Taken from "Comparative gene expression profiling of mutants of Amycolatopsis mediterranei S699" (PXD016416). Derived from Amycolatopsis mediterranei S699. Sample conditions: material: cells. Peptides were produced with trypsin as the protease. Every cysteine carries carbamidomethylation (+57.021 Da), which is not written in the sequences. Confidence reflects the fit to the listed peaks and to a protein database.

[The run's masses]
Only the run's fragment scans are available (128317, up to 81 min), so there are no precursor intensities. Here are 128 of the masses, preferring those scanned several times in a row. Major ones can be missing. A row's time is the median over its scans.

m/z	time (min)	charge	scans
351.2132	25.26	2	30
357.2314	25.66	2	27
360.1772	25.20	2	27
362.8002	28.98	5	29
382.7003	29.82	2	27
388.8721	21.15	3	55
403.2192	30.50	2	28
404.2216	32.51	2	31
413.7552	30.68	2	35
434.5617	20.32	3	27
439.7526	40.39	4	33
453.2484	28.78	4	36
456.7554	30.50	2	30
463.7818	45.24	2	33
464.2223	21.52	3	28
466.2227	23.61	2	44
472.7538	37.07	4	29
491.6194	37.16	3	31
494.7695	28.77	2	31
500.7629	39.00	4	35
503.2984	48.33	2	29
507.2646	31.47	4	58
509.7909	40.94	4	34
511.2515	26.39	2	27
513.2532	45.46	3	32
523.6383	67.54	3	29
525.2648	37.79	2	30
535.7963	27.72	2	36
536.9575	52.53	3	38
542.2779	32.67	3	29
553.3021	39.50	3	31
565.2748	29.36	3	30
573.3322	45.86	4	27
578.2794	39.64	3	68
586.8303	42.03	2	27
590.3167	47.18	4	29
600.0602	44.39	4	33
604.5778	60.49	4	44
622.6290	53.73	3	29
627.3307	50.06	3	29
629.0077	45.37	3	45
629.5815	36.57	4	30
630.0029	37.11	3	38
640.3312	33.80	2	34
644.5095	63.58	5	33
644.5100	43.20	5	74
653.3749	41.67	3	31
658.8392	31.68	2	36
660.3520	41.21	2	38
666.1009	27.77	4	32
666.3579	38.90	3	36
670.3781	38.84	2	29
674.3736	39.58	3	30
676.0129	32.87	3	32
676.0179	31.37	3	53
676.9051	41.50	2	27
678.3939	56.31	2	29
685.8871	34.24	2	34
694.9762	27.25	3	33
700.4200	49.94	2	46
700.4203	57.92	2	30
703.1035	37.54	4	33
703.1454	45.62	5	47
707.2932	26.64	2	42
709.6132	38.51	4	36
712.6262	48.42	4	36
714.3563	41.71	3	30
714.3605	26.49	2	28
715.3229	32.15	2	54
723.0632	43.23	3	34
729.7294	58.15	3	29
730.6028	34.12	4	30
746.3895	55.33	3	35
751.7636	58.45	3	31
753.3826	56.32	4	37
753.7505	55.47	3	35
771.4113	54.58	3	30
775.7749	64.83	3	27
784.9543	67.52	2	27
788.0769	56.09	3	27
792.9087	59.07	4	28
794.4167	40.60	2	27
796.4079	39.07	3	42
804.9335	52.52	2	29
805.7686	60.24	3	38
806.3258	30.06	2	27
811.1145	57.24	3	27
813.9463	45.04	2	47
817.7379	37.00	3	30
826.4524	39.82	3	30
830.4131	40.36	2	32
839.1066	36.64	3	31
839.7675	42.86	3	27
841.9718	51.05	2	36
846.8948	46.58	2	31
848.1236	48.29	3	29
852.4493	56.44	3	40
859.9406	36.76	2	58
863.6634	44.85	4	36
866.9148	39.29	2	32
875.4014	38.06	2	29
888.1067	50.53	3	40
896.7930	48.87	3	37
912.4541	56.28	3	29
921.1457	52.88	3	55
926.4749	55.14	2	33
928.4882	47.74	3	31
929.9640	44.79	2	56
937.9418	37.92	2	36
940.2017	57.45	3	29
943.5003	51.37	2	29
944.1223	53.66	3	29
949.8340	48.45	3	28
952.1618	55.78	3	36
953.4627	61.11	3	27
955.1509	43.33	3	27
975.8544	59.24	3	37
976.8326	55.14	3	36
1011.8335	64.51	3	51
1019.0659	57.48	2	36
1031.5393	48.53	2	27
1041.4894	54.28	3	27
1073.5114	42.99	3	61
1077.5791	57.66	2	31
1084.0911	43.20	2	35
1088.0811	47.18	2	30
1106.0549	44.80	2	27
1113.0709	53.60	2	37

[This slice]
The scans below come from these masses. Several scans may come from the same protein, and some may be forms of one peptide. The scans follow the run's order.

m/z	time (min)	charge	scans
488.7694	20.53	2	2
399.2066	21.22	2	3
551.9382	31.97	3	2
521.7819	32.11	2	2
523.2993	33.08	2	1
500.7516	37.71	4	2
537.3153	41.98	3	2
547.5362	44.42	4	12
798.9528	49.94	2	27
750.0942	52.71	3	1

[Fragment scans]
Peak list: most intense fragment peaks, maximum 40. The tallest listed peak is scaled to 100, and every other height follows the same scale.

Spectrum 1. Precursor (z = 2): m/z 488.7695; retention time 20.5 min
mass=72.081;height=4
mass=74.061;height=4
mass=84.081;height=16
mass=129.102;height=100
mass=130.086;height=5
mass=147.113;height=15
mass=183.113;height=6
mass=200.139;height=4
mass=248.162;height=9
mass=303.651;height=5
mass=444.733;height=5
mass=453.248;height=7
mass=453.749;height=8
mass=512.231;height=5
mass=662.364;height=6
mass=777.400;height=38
What it could be:
1. AKDDVTVTK | 0.99
Fragment annotation:
72.08,V immonium
74.06,T immonium
84.08,K-NH3 immonium
129.10,y(1)-H2O
130.09,y(1)-NH3
147.11,y(1)
183.11,b(2)-NH3
200.14,b(2)
248.16,y(2)
444.73,y(8)-NH3²⁺
453.25,y(8)²⁺
453.75,y(8)²⁺ 13C
512.23,b(5)-NH3
662.36,y(6)
777.40,y(7)

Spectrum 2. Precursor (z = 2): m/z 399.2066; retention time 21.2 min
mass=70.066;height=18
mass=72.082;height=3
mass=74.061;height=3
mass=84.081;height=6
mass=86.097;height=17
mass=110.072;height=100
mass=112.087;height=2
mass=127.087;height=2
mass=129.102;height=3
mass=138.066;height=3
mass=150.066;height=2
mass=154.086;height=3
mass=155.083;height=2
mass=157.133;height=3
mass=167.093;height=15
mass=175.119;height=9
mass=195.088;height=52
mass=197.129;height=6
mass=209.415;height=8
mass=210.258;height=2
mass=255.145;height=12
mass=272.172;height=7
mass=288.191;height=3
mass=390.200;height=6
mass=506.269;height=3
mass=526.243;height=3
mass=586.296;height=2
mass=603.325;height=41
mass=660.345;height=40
What it could be:
1. HGPYAPR | 0.99
Fragment annotation:
70.07,P immonium
110.07,H immonium
112.09,R-NH3 immonium
127.09,internal GP-CO
155.08,internal GP
167.09,a(2)
175.12,y(1)
195.09,b(2)
255.15,y(2)-NH3
272.17,y(2)
390.20,parent-H2O²⁺
506.27,y(4)
526.24,b(5)
586.30,y(5)-NH3
603.33,y(5)
660.35,y(6)

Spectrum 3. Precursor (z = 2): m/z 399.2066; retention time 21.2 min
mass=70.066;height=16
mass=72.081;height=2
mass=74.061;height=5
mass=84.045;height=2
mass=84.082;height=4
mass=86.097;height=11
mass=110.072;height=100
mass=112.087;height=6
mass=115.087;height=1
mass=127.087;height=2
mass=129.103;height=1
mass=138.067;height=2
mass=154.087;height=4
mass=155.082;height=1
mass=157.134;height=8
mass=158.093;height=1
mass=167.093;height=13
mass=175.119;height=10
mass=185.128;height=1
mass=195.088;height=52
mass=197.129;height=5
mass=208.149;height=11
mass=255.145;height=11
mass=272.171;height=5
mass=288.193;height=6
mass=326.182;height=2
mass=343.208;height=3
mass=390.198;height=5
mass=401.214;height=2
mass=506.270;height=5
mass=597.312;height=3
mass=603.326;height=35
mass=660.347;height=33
Same precursor as scan 2 and at about the same time. The peaks in common include that scan's b(2), y(1), y(2), y(4), y(5) and y(6).
What it could be:
1. HGPYAPR | 0.99
Fragment annotation:
70.07,P immonium
110.07,H immonium
112.09,R-NH3 immonium
127.09,internal GP-CO
155.08,internal GP
158.09,y(1)-NH3
167.09,a(2)
175.12,y(1)
195.09,b(2)
255.15,y(2)-NH3
272.17,y(2)
326.18,y(3)-NH3
343.21,y(3)
390.20,parent-H2O²⁺
506.27,y(4)
603.33,y(5)
660.35,y(6)

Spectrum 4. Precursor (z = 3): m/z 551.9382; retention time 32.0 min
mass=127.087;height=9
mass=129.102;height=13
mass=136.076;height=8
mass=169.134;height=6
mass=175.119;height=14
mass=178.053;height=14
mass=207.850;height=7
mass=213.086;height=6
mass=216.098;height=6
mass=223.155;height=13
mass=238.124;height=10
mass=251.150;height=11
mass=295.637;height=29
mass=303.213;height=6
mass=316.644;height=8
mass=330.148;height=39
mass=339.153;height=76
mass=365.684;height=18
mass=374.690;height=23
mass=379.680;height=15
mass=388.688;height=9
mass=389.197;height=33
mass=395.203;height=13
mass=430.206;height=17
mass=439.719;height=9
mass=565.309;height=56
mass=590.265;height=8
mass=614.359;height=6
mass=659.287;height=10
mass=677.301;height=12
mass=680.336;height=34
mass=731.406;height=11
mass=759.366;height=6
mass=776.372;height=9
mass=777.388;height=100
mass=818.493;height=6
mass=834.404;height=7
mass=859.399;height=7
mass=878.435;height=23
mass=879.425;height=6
What it could be:
1. HISHDSVTPDGLGYR | 0.99
Fragment annotation:
136.08,Y immonium
175.12,y(1)
213.09,internal PD
223.16,a(2)
238.12,b(4)²⁺
251.15,b(2)
295.64,b(5)²⁺
330.15,b(6)-H2O²⁺
339.15,b(6)²⁺
379.68,b(7)-H2O²⁺
388.69,b(7)²⁺
389.20,y(7)²⁺
395.20,y(3)
430.21,b(8)-H2O²⁺
439.72,y(8)²⁺
565.31,y(5)
590.27,b(5)
659.29,b(6)-H2O
677.30,b(6)
680.34,y(6)
776.37,b(7)
777.39,y(7)
859.40,b(8)-H2O
878.44,y(8)

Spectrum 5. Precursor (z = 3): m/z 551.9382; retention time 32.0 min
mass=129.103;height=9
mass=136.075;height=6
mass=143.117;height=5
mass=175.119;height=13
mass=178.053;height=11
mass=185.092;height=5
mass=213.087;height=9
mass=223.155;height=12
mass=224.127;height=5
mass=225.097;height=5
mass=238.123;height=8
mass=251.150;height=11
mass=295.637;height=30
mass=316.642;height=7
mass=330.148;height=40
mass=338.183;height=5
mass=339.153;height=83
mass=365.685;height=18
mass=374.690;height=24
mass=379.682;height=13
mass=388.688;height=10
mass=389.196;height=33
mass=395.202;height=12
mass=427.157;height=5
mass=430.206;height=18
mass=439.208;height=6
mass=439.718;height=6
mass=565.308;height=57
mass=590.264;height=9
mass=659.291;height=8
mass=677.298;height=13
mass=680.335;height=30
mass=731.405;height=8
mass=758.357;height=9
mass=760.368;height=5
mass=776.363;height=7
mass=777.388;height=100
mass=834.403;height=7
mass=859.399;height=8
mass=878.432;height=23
Same precursor as scan 4 and at about the same time. Recurring here: that scan's y(1), y(3), y(5), y(6), y(7), y(7)²⁺, y(8) and y(8)²⁺.
What it could be:
1. HISHDSVTPDGLGYR | 0.99
Fragment annotation:
136.08,Y immonium
175.12,y(1)
185.09,internal PD-CO
213.09,internal PD
223.16,a(2)
225.10,internal SH
238.12,b(4)²⁺
251.15,b(2)
295.64,b(5)²⁺
330.15,b(6)-H2O²⁺
338.18,b(3)
339.15,b(6)²⁺
379.68,b(7)-H2O²⁺
388.69,b(7)²⁺
389.20,y(7)²⁺
395.20,y(3)
427.16,internal SHDS
430.21,b(8)-H2O²⁺
439.21,b(8)²⁺
439.72,y(8)²⁺
565.31,y(5)
590.26,b(5)
659.29,b(6)-H2O
677.30,b(6)
680.34,y(6)
758.36,b(7)-H2O
760.37,y(7)-NH3
776.36,b(7)
777.39,y(7)
859.40,b(8)-H2O
878.43,y(8)

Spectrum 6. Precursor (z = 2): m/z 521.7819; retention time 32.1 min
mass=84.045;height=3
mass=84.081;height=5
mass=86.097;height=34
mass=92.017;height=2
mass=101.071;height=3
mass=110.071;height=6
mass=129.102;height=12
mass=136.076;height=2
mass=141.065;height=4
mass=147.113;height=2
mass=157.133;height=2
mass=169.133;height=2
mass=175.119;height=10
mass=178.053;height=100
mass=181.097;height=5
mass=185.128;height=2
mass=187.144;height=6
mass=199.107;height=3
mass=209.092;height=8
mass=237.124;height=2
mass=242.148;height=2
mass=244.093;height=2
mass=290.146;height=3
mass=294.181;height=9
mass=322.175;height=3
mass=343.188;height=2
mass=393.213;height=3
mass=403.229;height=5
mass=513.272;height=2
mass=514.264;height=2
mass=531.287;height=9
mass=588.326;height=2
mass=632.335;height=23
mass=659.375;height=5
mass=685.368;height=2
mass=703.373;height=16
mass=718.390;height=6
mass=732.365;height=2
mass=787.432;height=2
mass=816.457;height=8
What it could be:
1. EPLATQLDR | 0.99
Fragment annotation:
84.05,E-H2O immonium
86.10,L/I immonium
101.07,Q immonium
157.13,internal LA-CO
175.12,y(1)
185.13,internal LA
199.11,a(2)
209.09,b(2)-H2O
242.15,internal QL
290.15,y(2)
322.18,b(3)-H2O
343.19,y(6)-H2O²⁺
393.21,b(4)-H2O
403.23,y(3)
513.27,parent-NH3²⁺
514.26,y(4)-NH3
531.29,y(4)
632.34,y(5)
685.37,y(6)-H2O
703.37,y(6)
816.46,y(7)

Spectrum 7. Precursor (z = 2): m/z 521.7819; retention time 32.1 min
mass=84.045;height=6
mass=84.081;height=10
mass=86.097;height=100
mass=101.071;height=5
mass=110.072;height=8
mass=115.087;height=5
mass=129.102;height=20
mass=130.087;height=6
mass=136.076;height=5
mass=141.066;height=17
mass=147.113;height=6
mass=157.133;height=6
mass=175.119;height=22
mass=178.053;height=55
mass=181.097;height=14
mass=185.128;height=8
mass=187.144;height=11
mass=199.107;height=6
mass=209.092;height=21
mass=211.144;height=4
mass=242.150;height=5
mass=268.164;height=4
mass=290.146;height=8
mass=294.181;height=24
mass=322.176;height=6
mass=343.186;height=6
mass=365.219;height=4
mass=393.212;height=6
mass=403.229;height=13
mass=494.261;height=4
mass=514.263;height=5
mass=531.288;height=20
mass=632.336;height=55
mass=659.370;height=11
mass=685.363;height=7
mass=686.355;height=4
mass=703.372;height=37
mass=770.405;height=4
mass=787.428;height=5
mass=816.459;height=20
Same precursor as scan 6 and at about the same time. Recurring here: scan 6's y(1), y(2), y(3), y(4), y(5), y(6) and y(7).
What it could be:
1. EPLATQLDR | 0.99
Fragment annotation:
84.05,E-H2O immonium
86.10,L/I immonium
101.07,Q immonium
157.13,internal LA-CO
175.12,y(1)
185.13,internal LA
199.11,a(2)
209.09,b(2)-H2O
211.14,internal PL
242.15,internal QL
290.15,y(2)
322.18,b(3)-H2O
343.19,y(6)-H2O²⁺
393.21,b(4)-H2O
403.23,y(3)
494.26,b(5)-H2O
514.26,y(4)-NH3
531.29,y(4)
632.34,y(5)
685.36,y(6)-H2O
703.37,y(6)
816.46,y(7)

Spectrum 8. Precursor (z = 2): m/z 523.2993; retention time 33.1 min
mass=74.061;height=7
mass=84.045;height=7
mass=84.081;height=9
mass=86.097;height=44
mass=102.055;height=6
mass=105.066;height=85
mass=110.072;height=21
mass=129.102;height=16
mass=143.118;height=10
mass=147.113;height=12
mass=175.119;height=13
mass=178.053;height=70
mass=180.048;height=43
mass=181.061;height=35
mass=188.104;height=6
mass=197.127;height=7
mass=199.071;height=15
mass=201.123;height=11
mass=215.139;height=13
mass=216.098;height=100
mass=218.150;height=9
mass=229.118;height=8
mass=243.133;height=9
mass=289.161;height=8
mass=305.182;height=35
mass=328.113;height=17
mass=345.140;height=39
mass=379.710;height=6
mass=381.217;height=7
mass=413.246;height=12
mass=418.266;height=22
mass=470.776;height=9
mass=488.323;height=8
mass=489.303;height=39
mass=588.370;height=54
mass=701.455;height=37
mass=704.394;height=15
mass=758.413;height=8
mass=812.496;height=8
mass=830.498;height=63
What it could be:
1. SQEIVALSAK | 0.99
Fragment annotation:
84.05,E-H2O immonium
84.08,K-NH3 immonium
86.10,L/I immonium
102.06,E immonium
129.10,y(1)-H2O
147.11,y(1)
188.10,a(2)
199.07,b(2)-NH3
201.12,y(2)-NH3
215.14,internal EI-CO
216.10,b(2)
218.15,y(2)
243.13,internal EI
305.18,y(3)
328.11,b(3)-NH3
345.14,b(3)
418.27,y(4)
470.78,y(9)-H2O²⁺
489.30,y(5)
588.37,y(6)
701.46,y(7)
830.50,y(8)

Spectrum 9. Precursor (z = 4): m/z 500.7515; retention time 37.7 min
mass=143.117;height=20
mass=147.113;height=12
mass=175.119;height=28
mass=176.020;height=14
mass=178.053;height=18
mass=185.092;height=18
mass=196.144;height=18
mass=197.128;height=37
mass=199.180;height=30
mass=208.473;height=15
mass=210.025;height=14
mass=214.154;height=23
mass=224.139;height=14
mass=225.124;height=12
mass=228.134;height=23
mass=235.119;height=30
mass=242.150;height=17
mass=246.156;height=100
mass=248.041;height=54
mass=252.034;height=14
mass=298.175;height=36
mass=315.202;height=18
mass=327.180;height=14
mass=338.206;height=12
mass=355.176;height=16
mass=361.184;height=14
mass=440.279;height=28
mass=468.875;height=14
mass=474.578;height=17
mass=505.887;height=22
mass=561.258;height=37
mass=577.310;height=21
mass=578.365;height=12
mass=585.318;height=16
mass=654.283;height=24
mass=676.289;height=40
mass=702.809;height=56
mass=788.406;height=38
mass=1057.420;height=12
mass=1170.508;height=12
What it could be:
1. QLLLQPHLDEHDAEDAR | 0.99
Fragment annotation:
175.12,y(1)
214.15,a(2)
224.14,b(2)-H2O
225.12,b(2)-NH3
235.12,internal PH
242.15,b(2)
246.16,y(2)
338.21,b(3)-NH3
361.18,y(3)
468.88,y(12)³⁺
561.26,y(5)
578.37,b(5)-H2O
585.32,b(10)-H2O²⁺
654.28,y(11)²⁺
676.29,y(6)
702.81,y(12)²⁺
1057.42,y(9)
1170.51,y(10)

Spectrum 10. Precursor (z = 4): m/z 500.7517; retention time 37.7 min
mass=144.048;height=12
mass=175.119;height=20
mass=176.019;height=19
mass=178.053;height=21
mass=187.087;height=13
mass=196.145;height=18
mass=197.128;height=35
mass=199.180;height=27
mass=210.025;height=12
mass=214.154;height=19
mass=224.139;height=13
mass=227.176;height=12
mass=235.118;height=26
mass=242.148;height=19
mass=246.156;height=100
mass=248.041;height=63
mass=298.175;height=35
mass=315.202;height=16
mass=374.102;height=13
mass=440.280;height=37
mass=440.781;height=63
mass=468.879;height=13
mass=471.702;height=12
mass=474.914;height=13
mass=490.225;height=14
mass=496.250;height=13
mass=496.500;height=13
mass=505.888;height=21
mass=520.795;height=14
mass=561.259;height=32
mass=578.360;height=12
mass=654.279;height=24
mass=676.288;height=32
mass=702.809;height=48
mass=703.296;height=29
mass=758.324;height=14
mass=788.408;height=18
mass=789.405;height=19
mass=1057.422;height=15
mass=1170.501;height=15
The same precursor as scan 9 and at about the same time. Shared peaks include scan 9's y(2), y(5), y(6), y(9), y(10), y(11)²⁺, y(12)²⁺ and y(12)³⁺.
What it could be:
1. QLLLQPHLDEHDAEDAR | 0.99
Fragment annotation:
175.12,y(1)
199.18,internal LL-CO
214.15,a(2)
224.14,b(2)-H2O
227.18,internal LL
235.12,internal PH
242.15,b(2)
246.16,y(2)
468.88,y(12)³⁺
471.70,y(8)²⁺
490.23,y(4)
496.25,parent-H2O⁴⁺
496.50,parent-NH3⁴⁺
520.80,b(9)-H2O²⁺
561.26,y(5)
578.36,b(5)-H2O
654.28,y(11)²⁺
676.29,y(6)
702.81,y(12)²⁺
758.32,y(13)-NH3²⁺
1057.42,y(9)
1170.50,y(10)

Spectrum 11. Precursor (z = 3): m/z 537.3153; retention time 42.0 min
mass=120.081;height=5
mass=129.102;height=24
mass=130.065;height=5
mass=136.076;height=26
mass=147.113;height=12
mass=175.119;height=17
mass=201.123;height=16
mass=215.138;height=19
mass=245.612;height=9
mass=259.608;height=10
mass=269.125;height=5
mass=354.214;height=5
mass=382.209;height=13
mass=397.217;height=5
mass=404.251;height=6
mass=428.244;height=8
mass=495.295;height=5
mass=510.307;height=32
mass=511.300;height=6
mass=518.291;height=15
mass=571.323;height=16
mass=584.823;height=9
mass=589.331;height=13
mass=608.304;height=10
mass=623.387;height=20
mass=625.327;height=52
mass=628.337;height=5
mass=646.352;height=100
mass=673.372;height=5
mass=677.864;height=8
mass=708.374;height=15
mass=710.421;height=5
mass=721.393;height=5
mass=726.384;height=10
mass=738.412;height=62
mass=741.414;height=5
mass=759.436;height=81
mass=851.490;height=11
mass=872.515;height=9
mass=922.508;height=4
What it could be:
1. DIKPGNILLGANGTVK | 0.99
Fragment annotation:
129.10,y(1)-H2O
147.11,y(1)
201.12,a(2)
269.13,internal PGN
382.21,internal PGNI
397.22,internal KPGN
404.25,y(4)
428.24,y(9)-NH3²⁺
495.30,internal PGNIL
511.30,b(10)²⁺
518.29,y(5)
571.32,y(6)-H2O
589.33,y(6)
608.30,b(6)-NH3
625.33,b(6)
628.34,y(7)-H2O
646.35,y(7)
710.42,a(7)
721.39,b(7)-NH3
738.41,b(7)
741.41,y(8)-H2O
759.44,y(8)
851.49,b(8)
872.52,y(9)

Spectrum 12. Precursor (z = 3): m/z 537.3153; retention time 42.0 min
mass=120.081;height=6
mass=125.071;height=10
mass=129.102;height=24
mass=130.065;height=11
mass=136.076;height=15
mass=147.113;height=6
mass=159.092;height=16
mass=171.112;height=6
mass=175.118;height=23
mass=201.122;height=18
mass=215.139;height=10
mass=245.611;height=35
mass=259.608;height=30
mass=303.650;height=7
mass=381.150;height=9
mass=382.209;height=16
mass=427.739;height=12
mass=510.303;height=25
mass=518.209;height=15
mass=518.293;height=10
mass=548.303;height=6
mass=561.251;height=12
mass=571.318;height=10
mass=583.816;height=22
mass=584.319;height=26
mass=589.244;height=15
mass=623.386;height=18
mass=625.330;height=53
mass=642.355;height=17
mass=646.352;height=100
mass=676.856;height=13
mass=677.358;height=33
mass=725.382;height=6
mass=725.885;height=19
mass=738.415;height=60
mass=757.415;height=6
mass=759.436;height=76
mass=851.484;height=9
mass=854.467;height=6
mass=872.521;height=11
The same precursor as scan 11 and at about the same time. Recurring here: that scan's b(6), b(7), y(1), y(5), y(7), y(8) and y(9).
What it could be:
1. DIKPGNILLGANGTVK | 0.90
Fragment annotation:
129.10,y(1)-H2O
147.11,y(1)
171.11,internal LG
201.12,a(2)
382.21,internal PGNI
518.29,y(5)
571.32,y(6)-H2O
625.33,b(6)
646.35,y(7)
738.42,b(7)
759.44,y(8)
872.52,y(9)

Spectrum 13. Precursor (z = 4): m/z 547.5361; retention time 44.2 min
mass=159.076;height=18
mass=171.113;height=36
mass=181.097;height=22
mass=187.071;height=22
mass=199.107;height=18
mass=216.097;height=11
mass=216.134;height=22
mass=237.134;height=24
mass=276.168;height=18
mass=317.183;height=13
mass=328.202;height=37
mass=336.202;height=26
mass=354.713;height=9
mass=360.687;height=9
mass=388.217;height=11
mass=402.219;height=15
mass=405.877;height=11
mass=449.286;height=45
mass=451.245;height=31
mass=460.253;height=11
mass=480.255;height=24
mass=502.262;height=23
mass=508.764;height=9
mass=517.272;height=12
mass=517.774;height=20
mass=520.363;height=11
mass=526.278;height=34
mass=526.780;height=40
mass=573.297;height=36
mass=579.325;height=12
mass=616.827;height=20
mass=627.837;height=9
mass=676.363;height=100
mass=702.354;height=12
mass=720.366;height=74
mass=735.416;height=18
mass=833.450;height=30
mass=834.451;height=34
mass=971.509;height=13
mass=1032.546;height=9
What it could be: none found

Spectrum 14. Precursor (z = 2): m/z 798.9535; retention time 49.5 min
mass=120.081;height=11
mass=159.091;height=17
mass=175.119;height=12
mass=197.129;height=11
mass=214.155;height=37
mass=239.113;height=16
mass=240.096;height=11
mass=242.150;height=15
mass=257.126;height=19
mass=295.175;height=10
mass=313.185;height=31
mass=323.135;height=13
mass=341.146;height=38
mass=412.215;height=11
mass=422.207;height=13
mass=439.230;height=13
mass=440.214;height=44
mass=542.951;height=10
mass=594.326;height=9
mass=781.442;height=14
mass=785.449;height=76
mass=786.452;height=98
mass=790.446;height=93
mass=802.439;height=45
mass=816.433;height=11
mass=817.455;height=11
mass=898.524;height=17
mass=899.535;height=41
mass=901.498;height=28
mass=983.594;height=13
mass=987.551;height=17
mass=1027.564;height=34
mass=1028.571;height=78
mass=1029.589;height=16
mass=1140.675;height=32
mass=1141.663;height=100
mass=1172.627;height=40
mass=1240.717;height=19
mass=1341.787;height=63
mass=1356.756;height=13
What it could be:
1. QQTVIEIPELVTAR | 0.90
Fragment annotation:
175.12,y(1)
239.11,b(2)-H2O
240.10,b(2)-NH3
257.13,b(2)
341.15,b(3)-NH3
439.23,b(4)-H2O
440.21,b(4)-NH3
785.45,y(7)
790.45,parent-NH3²⁺
898.52,y(8)
1027.56,y(9)
1140.68,y(10)

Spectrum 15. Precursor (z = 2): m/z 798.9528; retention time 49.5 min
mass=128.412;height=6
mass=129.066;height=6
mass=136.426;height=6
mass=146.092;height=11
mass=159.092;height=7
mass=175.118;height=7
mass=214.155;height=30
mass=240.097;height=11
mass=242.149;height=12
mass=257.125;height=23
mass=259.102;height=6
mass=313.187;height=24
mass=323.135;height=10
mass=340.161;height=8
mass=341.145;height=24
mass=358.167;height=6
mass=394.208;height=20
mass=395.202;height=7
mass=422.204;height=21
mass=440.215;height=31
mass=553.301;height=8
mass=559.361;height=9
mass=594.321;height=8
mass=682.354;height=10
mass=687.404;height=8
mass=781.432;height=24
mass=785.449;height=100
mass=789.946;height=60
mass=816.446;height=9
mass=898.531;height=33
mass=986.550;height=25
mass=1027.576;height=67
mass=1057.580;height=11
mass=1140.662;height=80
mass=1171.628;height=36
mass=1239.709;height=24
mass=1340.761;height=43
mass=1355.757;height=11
The same precursor as scan 14 and at about the same time. Shared peaks include that scan's b(2), y(1), y(7), y(8), y(9) and y(10).
What it could be:
1. QQTVIEIPELVTAR | 0.99
Fragment annotation:
175.12,y(1)
240.10,b(2)-NH3
257.13,b(2)
340.16,b(3)-H2O
341.15,b(3)-NH3
358.17,b(3)
440.22,b(4)-NH3
553.30,b(5)-NH3
559.36,y(5)
682.35,b(6)-NH3
785.45,y(7)
789.95,parent-H2O²⁺
898.53,y(8)
1027.58,y(9)
1140.66,y(10)
1239.71,y(11)
1340.76,y(12)
Probable co-eluting peptide: QIAINAGLEGGVVVEK, 2+, precursor 798.95. Ions: b(2) 242.15, b(3) 313.19, y(7) 687.40, y(8) 816.45, y(10) 986.55, y(11) 1057.58, y(12) 1171.63

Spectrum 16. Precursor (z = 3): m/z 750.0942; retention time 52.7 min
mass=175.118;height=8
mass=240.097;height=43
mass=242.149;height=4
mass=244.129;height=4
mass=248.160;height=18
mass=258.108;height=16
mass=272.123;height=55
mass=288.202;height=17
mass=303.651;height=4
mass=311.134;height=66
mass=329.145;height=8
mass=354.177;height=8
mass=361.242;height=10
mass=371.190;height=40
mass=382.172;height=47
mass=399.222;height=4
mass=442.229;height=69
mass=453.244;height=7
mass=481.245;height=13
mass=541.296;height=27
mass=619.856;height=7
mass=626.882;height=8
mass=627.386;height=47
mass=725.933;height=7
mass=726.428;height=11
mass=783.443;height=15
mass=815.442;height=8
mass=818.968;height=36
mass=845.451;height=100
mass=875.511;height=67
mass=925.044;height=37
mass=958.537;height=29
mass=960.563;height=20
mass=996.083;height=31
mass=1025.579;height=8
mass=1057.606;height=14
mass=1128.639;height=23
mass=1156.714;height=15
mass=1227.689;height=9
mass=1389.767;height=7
What it could be:
1. EQAAVLADVLGRPLPVEELTK | 0.90
Fragment annotation:
240.10,b(2)-H2O
242.15,internal AAV
248.16,y(2)
258.11,b(2)
311.13,b(3)-H2O
329.15,b(3)
361.24,y(3)
382.17,b(4)-H2O
399.22,y(7)-H2O²⁺
481.25,b(5)-H2O
619.86,y(11)²⁺
725.93,y(13)²⁺
783.44,y(14)²⁺
815.44,y(7)
818.97,y(15)²⁺
875.51,y(16)²⁺
925.04,y(17)²⁺
960.56,y(18)²⁺
996.08,y(19)²⁺
1025.58,y(9)

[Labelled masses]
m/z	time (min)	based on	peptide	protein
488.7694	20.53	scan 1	AKDDVTVTK	non-specific serine/threonine protein kinase (A0A9R0NRK0)
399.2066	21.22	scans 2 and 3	HGPYAPR	Oxidoreductase (A0A9R0NQD7)
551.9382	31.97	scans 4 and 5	HISHDSVTPDGLGYR	Oxidoreductase (A0A9R0NQD7)
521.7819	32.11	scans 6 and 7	EPLATQLDR	Oxidoreductase (A0A9R0NQD7)
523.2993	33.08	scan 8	SQEIVALSAK	Oxidoreductase (A0A9R0NQD7)
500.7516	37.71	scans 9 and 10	QLLLQPHLDEHDAEDAR	non-specific serine/threonine protein kinase (A0A9R0NRK0)
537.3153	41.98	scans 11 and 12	DIKPGNILLGANGTVK	non-specific serine/threonine protein kinase (A0A9R0NRK0)
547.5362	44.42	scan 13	unassigned	-
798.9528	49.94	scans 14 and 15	QQTVIEIPELVTAR	Oxidoreductase (A0A9R0NQD7)
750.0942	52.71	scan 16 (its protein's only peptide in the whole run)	EQAAVLADVLGRPLPVEELTK	Nucleotide-diphosphate-sugar epimerase/NmrA family protein (A0A9R0NRX5) (rests on one peptide)

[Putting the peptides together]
- Scans 1, 9, 10, 11 and 12: 3 peptides of non-specific serine/threonine protein kinase (RAM_04045, A0A9R0NRK0). These scans cover residues 42-58, 140-155 and 164-172 of its 539 residues.
- Scans 2, 3, 4, 5, 6, 7, 8, 14 and 15: 5 peptides of Oxidoreductase (RAM_01050, A0A9R0NQD7). These scans cover residues 100-109, 144-150 and 247-284 of its 318 residues.